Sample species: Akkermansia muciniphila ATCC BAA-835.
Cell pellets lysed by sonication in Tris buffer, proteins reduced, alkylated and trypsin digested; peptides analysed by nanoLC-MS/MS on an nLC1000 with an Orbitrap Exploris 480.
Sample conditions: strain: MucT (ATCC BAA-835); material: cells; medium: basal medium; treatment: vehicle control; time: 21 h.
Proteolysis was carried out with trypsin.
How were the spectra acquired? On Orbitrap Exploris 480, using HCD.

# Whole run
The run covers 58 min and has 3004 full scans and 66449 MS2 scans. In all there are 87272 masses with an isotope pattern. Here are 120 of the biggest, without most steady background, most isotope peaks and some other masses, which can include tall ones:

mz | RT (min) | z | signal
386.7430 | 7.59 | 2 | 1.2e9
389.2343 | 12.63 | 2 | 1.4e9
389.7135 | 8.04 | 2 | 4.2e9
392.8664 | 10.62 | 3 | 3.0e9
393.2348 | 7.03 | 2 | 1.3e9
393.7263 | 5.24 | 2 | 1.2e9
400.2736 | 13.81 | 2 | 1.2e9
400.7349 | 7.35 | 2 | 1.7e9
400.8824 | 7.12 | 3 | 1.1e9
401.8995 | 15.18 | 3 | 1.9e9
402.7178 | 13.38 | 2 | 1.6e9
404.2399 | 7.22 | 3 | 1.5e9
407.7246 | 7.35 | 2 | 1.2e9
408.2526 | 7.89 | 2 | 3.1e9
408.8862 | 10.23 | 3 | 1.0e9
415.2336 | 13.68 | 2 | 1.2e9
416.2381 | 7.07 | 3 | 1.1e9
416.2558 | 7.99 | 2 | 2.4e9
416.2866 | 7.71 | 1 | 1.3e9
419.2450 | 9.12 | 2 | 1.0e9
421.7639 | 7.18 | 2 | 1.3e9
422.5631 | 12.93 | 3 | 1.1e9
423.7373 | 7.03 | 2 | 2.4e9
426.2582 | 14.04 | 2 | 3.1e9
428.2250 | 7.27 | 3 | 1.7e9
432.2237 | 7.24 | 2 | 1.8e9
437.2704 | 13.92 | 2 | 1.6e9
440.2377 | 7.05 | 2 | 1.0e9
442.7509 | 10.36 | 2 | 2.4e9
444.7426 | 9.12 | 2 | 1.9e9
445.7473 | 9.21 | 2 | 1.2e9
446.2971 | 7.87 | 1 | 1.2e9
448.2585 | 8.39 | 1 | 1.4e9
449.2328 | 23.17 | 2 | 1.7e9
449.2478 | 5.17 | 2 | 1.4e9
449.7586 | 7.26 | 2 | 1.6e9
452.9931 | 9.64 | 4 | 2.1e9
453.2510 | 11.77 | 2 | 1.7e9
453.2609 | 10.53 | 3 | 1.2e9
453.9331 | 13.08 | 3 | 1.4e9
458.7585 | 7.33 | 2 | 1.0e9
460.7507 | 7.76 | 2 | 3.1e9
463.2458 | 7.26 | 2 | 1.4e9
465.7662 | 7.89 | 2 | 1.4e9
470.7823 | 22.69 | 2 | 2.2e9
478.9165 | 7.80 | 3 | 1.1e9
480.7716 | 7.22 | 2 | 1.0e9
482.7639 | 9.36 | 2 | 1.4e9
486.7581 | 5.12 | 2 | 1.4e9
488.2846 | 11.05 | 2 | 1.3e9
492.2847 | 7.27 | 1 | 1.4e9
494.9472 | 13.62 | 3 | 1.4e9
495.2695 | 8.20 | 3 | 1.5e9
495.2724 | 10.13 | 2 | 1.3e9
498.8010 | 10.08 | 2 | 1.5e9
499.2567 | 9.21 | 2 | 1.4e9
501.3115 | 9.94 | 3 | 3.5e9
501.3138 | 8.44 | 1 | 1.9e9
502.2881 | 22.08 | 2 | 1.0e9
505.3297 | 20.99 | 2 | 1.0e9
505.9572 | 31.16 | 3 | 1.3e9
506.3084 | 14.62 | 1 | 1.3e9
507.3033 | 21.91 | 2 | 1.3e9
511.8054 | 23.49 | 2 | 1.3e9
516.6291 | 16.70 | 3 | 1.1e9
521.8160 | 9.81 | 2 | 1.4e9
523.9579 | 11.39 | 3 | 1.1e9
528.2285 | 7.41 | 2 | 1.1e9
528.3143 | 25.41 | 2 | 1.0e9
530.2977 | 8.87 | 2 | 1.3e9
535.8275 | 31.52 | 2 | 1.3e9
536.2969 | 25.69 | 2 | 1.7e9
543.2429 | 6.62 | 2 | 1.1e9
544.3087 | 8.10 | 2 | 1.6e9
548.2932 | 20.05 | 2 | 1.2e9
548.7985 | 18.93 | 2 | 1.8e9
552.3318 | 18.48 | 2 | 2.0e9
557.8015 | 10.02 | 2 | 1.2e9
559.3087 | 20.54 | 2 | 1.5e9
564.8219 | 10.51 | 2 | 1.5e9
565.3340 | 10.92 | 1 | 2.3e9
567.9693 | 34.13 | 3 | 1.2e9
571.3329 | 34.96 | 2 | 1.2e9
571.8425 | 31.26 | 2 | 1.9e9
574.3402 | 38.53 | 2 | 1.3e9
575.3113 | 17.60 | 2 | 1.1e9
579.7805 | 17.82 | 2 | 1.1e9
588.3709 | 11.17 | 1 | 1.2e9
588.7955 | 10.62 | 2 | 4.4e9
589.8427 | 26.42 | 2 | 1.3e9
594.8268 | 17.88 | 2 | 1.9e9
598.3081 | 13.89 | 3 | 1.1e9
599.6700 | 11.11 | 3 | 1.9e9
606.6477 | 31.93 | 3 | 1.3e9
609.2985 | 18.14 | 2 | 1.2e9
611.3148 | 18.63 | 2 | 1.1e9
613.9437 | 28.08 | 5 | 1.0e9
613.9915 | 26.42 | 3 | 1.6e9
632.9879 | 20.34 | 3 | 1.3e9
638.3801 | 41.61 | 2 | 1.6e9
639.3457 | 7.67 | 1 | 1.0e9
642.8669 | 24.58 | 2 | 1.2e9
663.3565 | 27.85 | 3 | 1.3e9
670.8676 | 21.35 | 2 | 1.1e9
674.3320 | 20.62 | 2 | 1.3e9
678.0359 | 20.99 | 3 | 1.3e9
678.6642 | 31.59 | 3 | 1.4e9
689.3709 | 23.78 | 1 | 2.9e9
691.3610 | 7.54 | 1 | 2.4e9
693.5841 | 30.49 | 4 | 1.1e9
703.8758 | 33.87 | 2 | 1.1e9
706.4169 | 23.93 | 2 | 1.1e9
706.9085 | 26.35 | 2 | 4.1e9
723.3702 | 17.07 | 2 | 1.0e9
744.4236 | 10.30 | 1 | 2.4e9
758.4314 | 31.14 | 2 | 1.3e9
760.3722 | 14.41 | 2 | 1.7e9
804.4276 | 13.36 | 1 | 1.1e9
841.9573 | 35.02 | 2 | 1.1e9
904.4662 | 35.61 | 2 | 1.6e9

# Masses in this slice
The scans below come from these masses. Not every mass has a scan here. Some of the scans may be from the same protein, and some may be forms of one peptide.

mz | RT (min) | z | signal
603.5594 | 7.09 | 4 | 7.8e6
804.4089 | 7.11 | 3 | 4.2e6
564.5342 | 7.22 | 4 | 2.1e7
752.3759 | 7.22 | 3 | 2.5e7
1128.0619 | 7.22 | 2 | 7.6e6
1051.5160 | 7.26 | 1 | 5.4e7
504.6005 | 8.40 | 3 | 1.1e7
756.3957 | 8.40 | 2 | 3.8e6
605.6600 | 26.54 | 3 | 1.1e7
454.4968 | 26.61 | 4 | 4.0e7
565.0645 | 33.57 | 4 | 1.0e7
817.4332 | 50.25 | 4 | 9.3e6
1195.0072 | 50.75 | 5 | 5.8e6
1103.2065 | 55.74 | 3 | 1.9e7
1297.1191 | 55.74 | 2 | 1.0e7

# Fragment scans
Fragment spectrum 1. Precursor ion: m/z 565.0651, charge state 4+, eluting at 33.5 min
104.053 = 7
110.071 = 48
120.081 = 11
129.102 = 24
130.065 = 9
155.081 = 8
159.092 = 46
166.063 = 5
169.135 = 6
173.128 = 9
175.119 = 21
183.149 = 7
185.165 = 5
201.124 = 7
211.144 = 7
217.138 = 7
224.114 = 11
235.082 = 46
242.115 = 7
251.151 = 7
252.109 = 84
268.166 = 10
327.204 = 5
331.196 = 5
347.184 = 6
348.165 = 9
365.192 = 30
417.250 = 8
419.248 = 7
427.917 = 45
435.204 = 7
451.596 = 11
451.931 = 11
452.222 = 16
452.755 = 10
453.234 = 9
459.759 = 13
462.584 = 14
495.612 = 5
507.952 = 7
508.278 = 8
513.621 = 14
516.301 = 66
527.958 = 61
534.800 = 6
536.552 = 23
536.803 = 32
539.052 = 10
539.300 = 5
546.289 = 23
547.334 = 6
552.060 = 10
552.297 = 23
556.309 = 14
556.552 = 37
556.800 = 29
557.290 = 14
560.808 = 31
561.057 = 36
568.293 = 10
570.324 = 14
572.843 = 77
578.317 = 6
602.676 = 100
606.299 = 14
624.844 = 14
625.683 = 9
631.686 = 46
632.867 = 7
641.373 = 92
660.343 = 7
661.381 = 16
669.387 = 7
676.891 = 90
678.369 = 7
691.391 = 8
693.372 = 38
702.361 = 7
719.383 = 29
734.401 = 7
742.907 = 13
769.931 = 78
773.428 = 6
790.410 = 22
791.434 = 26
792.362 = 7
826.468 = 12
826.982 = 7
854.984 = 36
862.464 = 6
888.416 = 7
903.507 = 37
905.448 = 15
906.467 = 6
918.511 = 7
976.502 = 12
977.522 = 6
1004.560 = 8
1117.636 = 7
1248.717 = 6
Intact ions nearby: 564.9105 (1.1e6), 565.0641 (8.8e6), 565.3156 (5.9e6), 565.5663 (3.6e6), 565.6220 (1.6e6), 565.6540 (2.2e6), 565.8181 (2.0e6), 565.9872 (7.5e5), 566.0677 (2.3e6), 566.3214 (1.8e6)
Peptide call: NHLSPGLWAHLIQLSGTTRR
How sure: very strong
Peak identities:
175.119  y1 +R
918.511  y8
459.759  y8^2+
516.301  y9^2+ +I
572.843  y10^2+ +L
641.373  y11^2+ +H
427.917  y11^3+
676.891  y12^2+ +A
451.596  y12^3+
769.931  y13^2+ +W
513.621  y13^3+
826.468  y14^2+ +L
854.984  y15^2+ +G
570.324  y15^3+
903.507  y16^2+ +P
602.676  y16^3+
631.686  y17^3+ +S
669.387  y18^3+ +L
536.552  y19^4+ +H
252.109  b2 +NH
365.192  b3 +L
452.222  b4 +S
606.299  b6 +PG
719.383  b7 +L
453.234  b8^2+ +W
976.502  b9 +A
734.401  b13^2+
660.343  y6-17
773.428  y7-17
235.082  b2-17
347.184  b3-18
348.165  b3-17
702.361  b7-17
224.114  a2
560.808  precursor-17^4+
155.081  int PG
173.128  int LS-28
201.124  int LS
242.115  int SPG
251.151  int HL
268.166  int PGL
110.071  imm H
159.092  imm W
451.931  y12^3+ M+1
536.803  y19^4+ M+1
561.057  precursor-17^4+ M+1
Further peaks fit a co-eluting peptide: IPVHMIETINKLMR, 3+, precursor 565.65. Ions: b2 211.144, y4 547.334, y5 661.381, b6 691.391, y8 1004.560, y9 1117.636

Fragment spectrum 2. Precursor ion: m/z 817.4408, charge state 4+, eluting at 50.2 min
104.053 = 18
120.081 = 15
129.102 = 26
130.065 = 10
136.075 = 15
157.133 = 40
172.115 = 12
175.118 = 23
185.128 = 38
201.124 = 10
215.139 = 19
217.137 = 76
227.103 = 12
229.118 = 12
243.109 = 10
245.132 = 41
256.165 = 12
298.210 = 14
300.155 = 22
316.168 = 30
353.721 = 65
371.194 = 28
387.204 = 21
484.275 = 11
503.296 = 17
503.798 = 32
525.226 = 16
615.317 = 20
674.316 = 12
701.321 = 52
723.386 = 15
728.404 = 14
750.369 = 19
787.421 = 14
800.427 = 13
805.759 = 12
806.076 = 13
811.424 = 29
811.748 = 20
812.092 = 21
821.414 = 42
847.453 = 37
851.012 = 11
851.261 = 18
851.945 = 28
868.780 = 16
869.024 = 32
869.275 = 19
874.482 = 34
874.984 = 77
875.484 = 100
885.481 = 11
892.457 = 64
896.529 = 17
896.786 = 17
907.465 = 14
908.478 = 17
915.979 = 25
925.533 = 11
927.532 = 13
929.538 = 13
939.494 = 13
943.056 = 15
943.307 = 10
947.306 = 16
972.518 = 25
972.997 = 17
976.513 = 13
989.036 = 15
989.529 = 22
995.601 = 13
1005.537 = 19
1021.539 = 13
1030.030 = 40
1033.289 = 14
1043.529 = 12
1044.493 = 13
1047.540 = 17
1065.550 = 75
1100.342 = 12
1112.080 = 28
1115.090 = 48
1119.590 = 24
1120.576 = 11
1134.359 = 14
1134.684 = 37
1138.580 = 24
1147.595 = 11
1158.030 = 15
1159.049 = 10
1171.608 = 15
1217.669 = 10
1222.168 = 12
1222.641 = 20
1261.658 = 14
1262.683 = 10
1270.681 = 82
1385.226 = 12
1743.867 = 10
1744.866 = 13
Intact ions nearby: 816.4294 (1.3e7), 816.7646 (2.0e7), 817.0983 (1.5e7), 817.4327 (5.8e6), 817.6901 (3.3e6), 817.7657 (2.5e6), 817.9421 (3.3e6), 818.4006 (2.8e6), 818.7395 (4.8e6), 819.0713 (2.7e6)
Peptide call: unknown

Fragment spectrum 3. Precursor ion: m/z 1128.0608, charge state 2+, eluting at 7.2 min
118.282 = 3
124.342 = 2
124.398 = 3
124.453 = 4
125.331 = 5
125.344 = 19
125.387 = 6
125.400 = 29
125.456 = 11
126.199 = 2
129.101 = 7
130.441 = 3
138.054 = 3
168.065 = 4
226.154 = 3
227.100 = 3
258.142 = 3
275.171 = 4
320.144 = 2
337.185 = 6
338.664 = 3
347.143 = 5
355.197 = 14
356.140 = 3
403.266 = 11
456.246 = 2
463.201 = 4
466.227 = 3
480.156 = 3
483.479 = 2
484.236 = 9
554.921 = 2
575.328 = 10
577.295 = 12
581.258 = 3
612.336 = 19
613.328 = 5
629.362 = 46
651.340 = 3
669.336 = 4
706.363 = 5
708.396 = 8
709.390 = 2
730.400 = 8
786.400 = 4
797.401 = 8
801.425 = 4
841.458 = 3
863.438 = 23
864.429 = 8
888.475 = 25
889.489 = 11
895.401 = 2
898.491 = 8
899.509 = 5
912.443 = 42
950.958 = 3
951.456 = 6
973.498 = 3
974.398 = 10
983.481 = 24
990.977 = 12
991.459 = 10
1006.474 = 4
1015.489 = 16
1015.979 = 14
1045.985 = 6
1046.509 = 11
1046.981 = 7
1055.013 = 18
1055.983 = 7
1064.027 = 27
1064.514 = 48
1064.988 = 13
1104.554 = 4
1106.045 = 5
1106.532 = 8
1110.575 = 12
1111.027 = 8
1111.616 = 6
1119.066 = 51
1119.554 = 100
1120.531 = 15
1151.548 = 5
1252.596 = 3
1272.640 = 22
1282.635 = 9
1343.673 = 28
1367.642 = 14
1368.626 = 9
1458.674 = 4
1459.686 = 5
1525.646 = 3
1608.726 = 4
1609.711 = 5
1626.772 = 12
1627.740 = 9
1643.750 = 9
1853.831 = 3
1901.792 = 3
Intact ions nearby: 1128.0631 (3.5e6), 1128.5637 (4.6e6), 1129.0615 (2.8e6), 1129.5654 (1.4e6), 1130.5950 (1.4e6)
Peptide call: KPEEKGQDAPATDSATPEKQK
How sure: very strong
Peak identities:
275.171  y2 +QK
403.266  y3 +K
629.362  y5 +PE
730.400  y6 +T
888.475  y8 +SA
1104.554  y10 +TD
1272.640  y12 +PA
1343.673  y13 +A
950.958  y18^2+
1015.489  y19^2+ +E
1064.027  y20^2+ +P
226.154  b2 +KP
355.197  b3 +E
484.236  b4 +E
612.336  b5 +K
797.401  b7 +GQ
912.443  b8 +D
983.481  b9 +A
1151.548  b11 +PA
1252.596  b12 +T
1367.642  b13 +D
1626.772  b16 +SAT
990.977  b19^2+ +PEK
1055.013  b20^2+ +Q
129.101  y1-18
258.142  y2-17
1006.474  y19-18^2+
337.185  b3-18
466.227  b4-18
651.340  b6-18
895.401  b8-17
1608.726  b16-18
1609.711  b16-17
1045.985  b20-18^2+
1046.509  b20-17^2+
456.246  a4
1119.066  precursor-18^2+
1119.554  precursor-17^2+
227.100  int PE
951.456  y18^2+ M+1

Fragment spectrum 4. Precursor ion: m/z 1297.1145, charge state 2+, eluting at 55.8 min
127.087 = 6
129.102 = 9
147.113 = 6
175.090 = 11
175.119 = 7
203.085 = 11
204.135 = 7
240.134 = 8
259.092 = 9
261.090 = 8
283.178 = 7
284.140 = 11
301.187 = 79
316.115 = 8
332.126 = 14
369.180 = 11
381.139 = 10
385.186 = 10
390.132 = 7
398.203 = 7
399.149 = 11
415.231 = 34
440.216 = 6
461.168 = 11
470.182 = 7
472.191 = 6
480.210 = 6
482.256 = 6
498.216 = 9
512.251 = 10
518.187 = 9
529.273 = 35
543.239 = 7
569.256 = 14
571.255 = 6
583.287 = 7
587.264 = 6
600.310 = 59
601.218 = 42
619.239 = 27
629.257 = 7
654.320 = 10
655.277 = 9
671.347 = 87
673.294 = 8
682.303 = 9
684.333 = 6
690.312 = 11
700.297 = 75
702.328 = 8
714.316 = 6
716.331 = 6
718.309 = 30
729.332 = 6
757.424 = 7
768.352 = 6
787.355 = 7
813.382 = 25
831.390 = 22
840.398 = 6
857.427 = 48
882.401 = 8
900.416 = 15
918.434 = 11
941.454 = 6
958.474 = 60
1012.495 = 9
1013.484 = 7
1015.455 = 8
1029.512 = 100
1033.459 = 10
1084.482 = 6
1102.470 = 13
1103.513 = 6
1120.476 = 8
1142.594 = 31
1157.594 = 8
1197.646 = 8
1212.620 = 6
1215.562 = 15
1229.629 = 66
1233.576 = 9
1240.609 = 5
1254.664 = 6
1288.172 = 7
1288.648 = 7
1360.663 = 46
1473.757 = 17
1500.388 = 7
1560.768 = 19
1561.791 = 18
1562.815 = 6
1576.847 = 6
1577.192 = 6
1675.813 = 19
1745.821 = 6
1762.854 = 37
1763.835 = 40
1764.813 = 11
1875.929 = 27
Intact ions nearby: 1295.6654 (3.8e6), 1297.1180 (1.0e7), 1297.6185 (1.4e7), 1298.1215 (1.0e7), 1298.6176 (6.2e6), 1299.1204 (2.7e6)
Peptide call: AMEEGTVLSDSLMSIATWAANNPGK
How sure: very strong
Peak identities:
147.113  y1 +K
204.135  y2 +G
301.187  y3 +P
415.231  y4 +N
529.273  y5 +N
600.310  y6 +A
671.347  y7 +A
857.427  y8 +W
958.474  y9 +T
1029.512  y10 +A
1142.594  y11 +I
1229.629  y12 +S
1360.663  y13 +M
1473.757  y14 +L
1560.768  y15 +S
1675.813  y16 +D
1762.854  y17 +S
1875.929  y18 +L
203.085  b2 +AM
332.126  b3 +E
461.168  b4 +E
518.187  b5 +G
619.239  b6 +T
718.309  b7 +V
831.390  b8 +L
918.434  b9 +S
1033.459  b10 +D
1120.476  b11 +S
1233.576  b12 +L
129.102  y1-18
283.178  y3-18
398.203  y4-17
512.251  y5-17
583.287  y6-17
654.320  y7-17
840.398  y8-17
941.454  y9-17
1012.495  y10-17
1745.821  y17-17
700.297  b7-18
813.382  b8-18
900.416  b9-18
1102.470  b11-18
1215.562  b12-18
175.090  a2
690.312  a7
259.092  int EE
261.090  int ME
316.115  int EEG
390.132  int MEE

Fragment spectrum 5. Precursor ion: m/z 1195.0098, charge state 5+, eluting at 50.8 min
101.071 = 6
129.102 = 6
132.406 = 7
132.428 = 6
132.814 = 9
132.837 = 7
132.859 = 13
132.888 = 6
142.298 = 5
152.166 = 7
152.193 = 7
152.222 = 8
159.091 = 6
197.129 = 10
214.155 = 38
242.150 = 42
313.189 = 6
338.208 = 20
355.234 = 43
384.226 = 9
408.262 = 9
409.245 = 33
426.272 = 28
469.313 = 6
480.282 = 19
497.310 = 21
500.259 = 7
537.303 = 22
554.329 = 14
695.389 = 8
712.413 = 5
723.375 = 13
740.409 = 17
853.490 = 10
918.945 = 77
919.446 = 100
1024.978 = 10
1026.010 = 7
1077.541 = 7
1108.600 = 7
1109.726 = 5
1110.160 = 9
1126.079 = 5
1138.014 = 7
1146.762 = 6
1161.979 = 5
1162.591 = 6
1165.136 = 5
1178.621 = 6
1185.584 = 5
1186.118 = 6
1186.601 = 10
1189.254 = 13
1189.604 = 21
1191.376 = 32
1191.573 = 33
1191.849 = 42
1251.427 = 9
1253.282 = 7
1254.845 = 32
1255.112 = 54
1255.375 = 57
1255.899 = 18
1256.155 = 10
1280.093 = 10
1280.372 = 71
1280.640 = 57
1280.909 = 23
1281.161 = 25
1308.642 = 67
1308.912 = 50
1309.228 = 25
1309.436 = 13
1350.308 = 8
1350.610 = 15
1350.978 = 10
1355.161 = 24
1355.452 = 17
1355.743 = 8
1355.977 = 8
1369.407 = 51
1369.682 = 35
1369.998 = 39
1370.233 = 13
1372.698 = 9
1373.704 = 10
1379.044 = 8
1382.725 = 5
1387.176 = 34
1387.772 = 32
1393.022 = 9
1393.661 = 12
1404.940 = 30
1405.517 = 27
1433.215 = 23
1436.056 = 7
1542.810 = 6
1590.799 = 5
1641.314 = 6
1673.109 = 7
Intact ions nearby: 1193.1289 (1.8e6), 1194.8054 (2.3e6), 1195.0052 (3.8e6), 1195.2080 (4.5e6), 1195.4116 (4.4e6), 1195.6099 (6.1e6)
Peptide call: no peptide assigned

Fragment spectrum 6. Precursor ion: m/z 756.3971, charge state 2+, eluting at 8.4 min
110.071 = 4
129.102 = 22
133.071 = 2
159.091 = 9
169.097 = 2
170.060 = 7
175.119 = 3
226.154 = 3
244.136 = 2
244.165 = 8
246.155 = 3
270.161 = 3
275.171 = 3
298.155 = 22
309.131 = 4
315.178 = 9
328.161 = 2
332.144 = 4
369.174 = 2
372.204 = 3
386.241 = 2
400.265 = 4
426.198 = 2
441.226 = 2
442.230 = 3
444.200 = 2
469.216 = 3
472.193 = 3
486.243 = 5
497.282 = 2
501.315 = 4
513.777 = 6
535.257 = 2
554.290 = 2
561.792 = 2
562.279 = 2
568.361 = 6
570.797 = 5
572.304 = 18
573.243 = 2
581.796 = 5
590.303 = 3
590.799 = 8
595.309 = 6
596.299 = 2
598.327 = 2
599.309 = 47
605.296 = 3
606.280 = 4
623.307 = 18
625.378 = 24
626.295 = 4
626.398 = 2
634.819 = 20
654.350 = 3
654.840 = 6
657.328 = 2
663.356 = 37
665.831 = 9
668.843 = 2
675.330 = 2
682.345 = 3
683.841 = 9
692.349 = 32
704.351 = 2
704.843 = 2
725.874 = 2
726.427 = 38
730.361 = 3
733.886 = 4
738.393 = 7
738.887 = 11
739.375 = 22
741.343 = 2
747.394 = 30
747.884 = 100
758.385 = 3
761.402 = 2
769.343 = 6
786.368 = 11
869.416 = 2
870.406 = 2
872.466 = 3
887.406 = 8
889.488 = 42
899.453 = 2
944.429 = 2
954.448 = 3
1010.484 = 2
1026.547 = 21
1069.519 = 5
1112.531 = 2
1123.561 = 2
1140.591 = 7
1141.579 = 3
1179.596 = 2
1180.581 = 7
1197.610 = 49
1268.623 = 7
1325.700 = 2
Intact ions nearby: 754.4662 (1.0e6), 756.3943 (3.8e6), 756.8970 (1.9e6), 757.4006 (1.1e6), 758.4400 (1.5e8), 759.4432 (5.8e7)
Peptide call: WKGNHYTGPARPK
How sure: very strong
Peak identities:
244.165  y2 +PK
400.265  y3 +R
568.361  y5 +PA
625.378  y6 +G
726.427  y7 +T
889.488  y8 +Y
1026.547  y9 +H
513.777  y9^2+
1140.591  y10 +N
570.797  y10^2+
1197.610  y11 +G
599.309  y11^2+
1325.700  y12 +K
663.356  y12^2+
315.178  b2 +WK
372.204  b3 +G
486.243  b4 +N
623.307  b5 +H
786.368  b6 +Y
887.406  b7 +T
944.429  b8 +G
1112.531  b10 +PA
1268.623  b11 +R
634.819  b11^2+
129.102  y1-18
226.154  y2-18
872.466  y8-17
1123.561  y10-17
561.792  y10-18^2+
562.279  y10-17^2+
1179.596  y11-18
1180.581  y11-17
590.303  y11-18^2+
590.799  y11-17^2+
654.350  y12-18^2+
654.840  y12-17^2+
298.155  b2-17
469.216  b4-17
605.296  b5-18
606.280  b5-17
769.343  b6-17
869.416  b7-18
626.295  b11-17^2+
595.309  a5
747.394  precursor-18^2+
747.884  precursor-17^2+
169.097  int PA
309.131  int GNH
472.193  int GNHY
110.071  imm H
159.091  imm W

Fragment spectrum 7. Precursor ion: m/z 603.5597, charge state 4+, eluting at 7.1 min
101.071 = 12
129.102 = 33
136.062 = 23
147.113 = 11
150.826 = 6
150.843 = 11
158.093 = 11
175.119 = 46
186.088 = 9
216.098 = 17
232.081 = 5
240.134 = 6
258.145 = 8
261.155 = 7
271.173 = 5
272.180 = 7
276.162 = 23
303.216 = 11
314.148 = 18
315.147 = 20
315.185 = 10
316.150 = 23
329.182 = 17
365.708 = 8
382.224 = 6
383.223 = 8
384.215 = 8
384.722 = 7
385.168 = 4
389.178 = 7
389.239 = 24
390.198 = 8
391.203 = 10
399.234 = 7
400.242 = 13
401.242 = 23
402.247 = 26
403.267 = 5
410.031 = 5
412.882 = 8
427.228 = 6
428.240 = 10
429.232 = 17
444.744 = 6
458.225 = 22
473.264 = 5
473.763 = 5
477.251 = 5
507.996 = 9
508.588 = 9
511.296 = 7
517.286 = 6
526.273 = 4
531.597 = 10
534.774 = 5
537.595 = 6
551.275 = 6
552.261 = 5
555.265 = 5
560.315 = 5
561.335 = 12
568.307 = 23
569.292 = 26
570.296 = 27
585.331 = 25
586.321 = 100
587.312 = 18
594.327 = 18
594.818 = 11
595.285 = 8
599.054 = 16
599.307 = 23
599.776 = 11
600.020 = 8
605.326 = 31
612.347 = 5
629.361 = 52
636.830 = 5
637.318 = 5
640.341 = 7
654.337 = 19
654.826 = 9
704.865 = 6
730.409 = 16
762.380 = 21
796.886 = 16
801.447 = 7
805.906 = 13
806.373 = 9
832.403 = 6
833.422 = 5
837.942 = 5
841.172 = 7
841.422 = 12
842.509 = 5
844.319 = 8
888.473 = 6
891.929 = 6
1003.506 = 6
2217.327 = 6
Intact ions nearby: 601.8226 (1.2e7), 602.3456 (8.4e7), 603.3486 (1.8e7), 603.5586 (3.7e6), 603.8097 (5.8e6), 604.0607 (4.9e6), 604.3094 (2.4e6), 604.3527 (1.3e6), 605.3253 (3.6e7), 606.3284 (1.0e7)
Compared with scan 3, the neutral mass is about 156.10 Da heavier. Shared peaks include scan 3's y3, y5, y6 and y8. Shifted by that mass: scan 3's b3 to 511.296 (b4 here), b4 to 640.341 (b5 here).
Peptide call: RKPEEKGQDAPATDSATPEKQK
How sure: very strong
Peak identities:
147.113  y1 +K
403.267  y3 +KQ
629.361  y5 +PE
315.185  y5^2+
730.409  y6 +T
365.708  y6^2+
801.447  y7 +A
888.473  y8 +S
444.744  y8^2+
1003.506  y9 +D
636.830  y12^2+ +PAT
511.296  b4
640.341  b5 +E
384.722  b6^2+ +K
534.774  b9^2+ +GQD
570.296  b10^2+ +A
412.882  b11^3+ +P
654.337  b12^2+ +A
704.865  b13^2+ +T
762.380  b14^2+ +D
508.588  b14^3+
805.906  b15^2+ +S
537.595  b15^3+
841.422  b16^2+ +A
891.929  b17^2+ +T
129.102  y1-18
258.145  y2-17
796.886  b15-18^2+
832.403  b16-18^2+
612.347  a5
599.054  precursor-18^4+
599.307  precursor-17^4+
240.134  int APA
101.071  imm Q

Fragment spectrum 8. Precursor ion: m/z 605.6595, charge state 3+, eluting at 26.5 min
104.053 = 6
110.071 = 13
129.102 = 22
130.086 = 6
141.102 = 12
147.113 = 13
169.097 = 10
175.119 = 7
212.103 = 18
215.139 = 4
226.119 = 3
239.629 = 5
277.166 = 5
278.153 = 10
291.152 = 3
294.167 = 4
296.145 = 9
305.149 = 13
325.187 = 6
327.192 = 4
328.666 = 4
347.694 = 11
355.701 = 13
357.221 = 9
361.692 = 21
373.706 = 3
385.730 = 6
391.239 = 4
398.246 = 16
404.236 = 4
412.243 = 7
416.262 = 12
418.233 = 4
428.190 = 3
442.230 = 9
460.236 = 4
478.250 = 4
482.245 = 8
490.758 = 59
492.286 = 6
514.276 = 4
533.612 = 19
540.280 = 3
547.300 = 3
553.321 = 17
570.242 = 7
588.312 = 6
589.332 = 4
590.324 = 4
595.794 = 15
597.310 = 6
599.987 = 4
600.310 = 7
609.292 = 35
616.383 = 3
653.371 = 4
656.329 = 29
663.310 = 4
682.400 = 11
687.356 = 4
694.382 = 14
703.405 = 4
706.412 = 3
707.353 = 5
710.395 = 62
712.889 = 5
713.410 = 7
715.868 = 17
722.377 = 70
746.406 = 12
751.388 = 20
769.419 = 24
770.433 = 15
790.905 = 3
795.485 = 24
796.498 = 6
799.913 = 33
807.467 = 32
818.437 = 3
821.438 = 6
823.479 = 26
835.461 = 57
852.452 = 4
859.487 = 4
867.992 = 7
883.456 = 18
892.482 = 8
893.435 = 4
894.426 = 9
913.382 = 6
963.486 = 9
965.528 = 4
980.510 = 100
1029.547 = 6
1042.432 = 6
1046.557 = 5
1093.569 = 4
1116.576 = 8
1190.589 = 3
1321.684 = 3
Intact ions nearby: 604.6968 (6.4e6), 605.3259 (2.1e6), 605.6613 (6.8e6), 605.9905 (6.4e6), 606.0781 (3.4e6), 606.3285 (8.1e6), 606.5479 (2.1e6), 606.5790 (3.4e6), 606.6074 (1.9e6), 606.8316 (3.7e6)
Peptide call: RHPSMLIPNLCHGLAR
How sure: very strong
Peak identities:
175.119  y1 +R
416.262  y4 +GLA
553.321  y5 +H
277.166  y5^2+
656.329  y6 +C
328.666  y6^2+
769.419  y7 +L
883.456  y8 +N
442.230  y8^2+
980.510  y9 +P
490.758  y9^2+
547.300  y10^2+ +I
294.167  b2 +RH
478.250  b4 +PS
239.629  b4^2+
609.292  b5 +M
305.149  b5^2+
722.377  b6 +L
361.692  b6^2+
835.461  b7 +I
418.233  b7^2+
1046.557  b9 +PN
963.486  y9-17
482.245  y9-17^2+
460.236  b4-18
296.145  b5-18^2+
818.437  b7-17
694.382  a6
807.467  a7
599.987  precursor-17^3+
212.103  int PN
325.187  int IPN
104.053  imm M
110.071  imm H

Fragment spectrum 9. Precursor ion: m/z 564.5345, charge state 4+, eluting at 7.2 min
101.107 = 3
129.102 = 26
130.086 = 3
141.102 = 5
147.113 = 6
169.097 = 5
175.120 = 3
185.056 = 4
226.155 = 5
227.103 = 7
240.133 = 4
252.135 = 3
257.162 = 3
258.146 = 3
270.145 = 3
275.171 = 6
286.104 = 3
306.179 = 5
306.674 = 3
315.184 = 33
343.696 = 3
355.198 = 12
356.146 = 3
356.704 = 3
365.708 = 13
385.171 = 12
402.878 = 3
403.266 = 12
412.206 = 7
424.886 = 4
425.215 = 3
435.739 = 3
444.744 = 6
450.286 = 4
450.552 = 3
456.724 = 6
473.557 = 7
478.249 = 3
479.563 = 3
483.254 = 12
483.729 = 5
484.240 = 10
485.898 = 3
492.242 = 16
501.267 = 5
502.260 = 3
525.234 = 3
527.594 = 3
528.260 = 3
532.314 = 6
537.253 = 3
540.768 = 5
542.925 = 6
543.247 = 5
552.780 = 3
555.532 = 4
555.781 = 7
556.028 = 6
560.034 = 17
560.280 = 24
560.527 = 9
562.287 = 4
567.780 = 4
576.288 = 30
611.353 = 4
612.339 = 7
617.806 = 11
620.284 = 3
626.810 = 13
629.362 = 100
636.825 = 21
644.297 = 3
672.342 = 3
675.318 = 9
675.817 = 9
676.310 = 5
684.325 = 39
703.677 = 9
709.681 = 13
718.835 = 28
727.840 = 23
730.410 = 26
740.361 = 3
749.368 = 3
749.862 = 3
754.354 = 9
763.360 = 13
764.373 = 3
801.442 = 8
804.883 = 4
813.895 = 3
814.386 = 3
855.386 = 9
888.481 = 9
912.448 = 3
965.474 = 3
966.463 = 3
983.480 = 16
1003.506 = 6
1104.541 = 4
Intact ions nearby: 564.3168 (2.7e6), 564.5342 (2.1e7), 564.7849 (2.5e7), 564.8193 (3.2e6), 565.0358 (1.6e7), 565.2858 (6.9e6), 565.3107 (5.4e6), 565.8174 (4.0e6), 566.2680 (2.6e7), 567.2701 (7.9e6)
Same neutral mass as scan 3, in a different charge state and at about the same time. Shared peaks include scan 3's b5, b8, b9, y2, y3, y5, y6 and y8.
Peptide call: KPEEKGQDAPATDSATPEKQK
How sure: very strong
Peak identities:
147.113  y1 +K
275.171  y2 +Q
403.266  y3 +K
532.314  y4 +E
629.362  y5 +P
315.184  y5^2+
730.410  y6 +T
365.708  y6^2+
801.442  y7 +A
888.481  y8 +S
444.744  y8^2+
1003.506  y9 +D
502.260  y9^2+
552.780  y10^2+ +T
636.825  y12^2+ +PA
424.886  y12^3+
672.342  y13^2+ +A
709.681  y20^3+
226.155  b2 +KP
355.198  b3 +E
484.240  b4 +E
612.339  b5 +K
306.674  b5^2+
912.448  b8 +GQD
456.724  b8^2+
983.480  b9 +A
492.242  b9^2+
540.768  b10^2+ +P
576.288  b11^2+ +A
626.810  b12^2+ +T
684.325  b13^2+ +D
727.840  b14^2+ +S
763.360  b15^2+ +A
542.925  b16^3+ +T
703.677  b20^3+
129.102  y1-18
130.086  y1-17
257.162  y2-18
258.146  y2-17
611.353  y5-18
306.179  y5-18^2+
356.704  y6-18^2+
435.739  y8-18^2+
169.097  b3-18^2+
965.474  b9-18
966.463  b9-17
483.729  b9-17^2+
567.780  b11-17^2+
617.806  b12-18^2+
675.318  b13-18^2+
675.817  b13-17^2+
718.835  b14-18^2+
754.354  b15-18^2+
804.883  b16-18^2+
101.107  a1
560.034  precursor-18^4+
560.280  precursor-17^4+
227.103  int PE
240.133  int APA
252.135  int PAT-18
270.145  int PAT
356.146  int PEE
385.171  int PATD
483.254  int PEKQ
560.527  precursor-17^4+ M+1

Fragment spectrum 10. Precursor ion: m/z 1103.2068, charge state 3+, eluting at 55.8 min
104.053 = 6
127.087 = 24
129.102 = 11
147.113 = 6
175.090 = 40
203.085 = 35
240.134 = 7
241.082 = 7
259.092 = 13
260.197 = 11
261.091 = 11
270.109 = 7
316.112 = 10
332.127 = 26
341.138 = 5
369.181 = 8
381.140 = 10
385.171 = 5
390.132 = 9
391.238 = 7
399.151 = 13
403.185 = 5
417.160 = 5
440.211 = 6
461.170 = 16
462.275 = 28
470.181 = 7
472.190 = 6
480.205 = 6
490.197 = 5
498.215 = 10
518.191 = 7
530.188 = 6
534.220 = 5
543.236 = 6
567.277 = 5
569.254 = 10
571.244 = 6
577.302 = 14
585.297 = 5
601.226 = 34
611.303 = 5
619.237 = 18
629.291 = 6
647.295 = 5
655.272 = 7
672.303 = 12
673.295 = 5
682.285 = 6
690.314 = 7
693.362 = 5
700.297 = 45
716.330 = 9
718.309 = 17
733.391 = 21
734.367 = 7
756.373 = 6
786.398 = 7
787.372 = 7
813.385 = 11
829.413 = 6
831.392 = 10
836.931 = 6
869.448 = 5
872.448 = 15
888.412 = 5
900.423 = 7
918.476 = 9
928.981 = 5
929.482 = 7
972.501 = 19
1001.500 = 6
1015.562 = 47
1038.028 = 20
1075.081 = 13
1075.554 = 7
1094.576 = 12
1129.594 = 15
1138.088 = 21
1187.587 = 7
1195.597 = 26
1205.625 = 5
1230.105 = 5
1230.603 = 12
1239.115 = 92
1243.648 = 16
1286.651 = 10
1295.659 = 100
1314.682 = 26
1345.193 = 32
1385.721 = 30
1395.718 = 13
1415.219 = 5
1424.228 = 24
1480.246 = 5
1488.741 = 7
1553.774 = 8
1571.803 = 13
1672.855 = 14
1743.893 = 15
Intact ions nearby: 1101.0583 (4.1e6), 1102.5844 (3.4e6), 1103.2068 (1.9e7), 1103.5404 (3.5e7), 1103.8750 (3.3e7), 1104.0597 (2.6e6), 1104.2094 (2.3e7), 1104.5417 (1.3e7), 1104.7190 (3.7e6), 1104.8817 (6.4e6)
Against scan 4, the neutral mass is about 714.38 Da heavier. Recurring here: that scan's b2, b3, b4, b5, b6, b7, b8 and y1. Shifted by that mass: that scan's y3 to 1015.562 (y10 here), y4 to 1129.594 (y11 here), y5 to 1243.648 (y12 here), y6 to 1314.682 (y13 here), y7 to 1385.721 (y14 here).
Peptide call: AMEEGTVLSDSLMSIATWAANNPGKGVDAMLK
How sure: very strong
Peak identities:
147.113  y1 +K
260.197  y2 +L
391.238  y3 +M
462.275  y4 +A
577.302  y5 +D
733.391  y7 +GV
1015.562  y10 +PGK
1129.594  y11 +N
1243.648  y12 +N
1314.682  y13 +A
1385.721  y14 +A
693.362  y14^2+
1571.803  y15 +W
786.398  y15^2+
1672.855  y16 +T
836.931  y16^2+
1743.893  y17 +A
872.448  y17^2+
928.981  y18^2+ +I
972.501  y19^2+ +S
1038.028  y20^2+ +M
1094.576  y21^2+ +L
1138.088  y22^2+ +S
1195.597  y23^2+ +D
1239.115  y24^2+ +S
1295.659  y25^2+ +L
1345.193  y26^2+ +V
1395.718  y27^2+ +T
1424.228  y28^2+ +G
1488.741  y29^2+ +E
203.085  b2 +AM
332.127  b3 +E
461.170  b4 +E
518.191  b5 +G
619.237  b6 +T
718.309  b7 +V
831.392  b8 +L
129.102  y1-18
1553.774  y15-18
1230.105  y24-18^2+
1230.603  y24-17^2+
1286.651  y25-18^2+
1415.219  y28-18^2+
1480.246  y29-17^2+
601.226  b6-18
700.297  b7-18
813.385  b8-18
900.423  b9-18
175.090  a2
490.197  a5
690.314  a7
241.082  int EE-18
259.092  int EE
261.091  int ME
316.112  int EEG
390.132  int MEE
403.185  int LSDS
417.160  int EEGT
104.053  imm M
929.482  y18^2+ M+1

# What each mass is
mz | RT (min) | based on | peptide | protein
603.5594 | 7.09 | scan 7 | RKPEEKGQDAPATDSATPEKQK | Uncharacterized protein (B2UMG6)
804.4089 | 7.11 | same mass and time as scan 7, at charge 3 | RKPEEKGQDAPATDSATPEKQK | Uncharacterized protein (B2UMG6)
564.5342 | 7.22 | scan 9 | KPEEKGQDAPATDSATPEKQK | Uncharacterized protein (B2UMG6)
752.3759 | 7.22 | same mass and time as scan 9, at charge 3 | KPEEKGQDAPATDSATPEKQK | Uncharacterized protein (B2UMG6)
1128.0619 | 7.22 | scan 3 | KPEEKGQDAPATDSATPEKQK | Uncharacterized protein (B2UMG6)
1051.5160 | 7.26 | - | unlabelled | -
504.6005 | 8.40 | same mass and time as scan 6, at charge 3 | WKGNHYTGPARPK | Uncharacterized protein (B2UMG6)
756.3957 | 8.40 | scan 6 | WKGNHYTGPARPK | Uncharacterized protein (B2UMG6)
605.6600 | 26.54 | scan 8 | RHPSMLIPNLCHGLAR | Uncharacterized protein (B2UMG6)
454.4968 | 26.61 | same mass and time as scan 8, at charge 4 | RHPSMLIPNLCHGLAR | Uncharacterized protein (B2UMG6)
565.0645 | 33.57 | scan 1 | NHLSPGLWAHLIQLSGTTRR | Uncharacterized protein (B2UMG6)
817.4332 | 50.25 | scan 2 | unlabelled | -
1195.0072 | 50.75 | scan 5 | unlabelled | -
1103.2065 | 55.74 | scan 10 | AMEEGTVLSDSLMSIATWAANNPGKGVDAMLK | Uncharacterized protein (B2UMG6)
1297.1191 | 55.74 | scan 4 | AMEEGTVLSDSLMSIATWAANNPGK | Uncharacterized protein (B2UMG6)

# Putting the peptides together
- Scans 1, 3, 4, 6, 7, 8, 9 and 10: 7 peptides of Uncharacterized protein (Amuc_1704, B2UMG6). These scans cover residues 324-358, 366-410 and 478-499 of its 547 residues.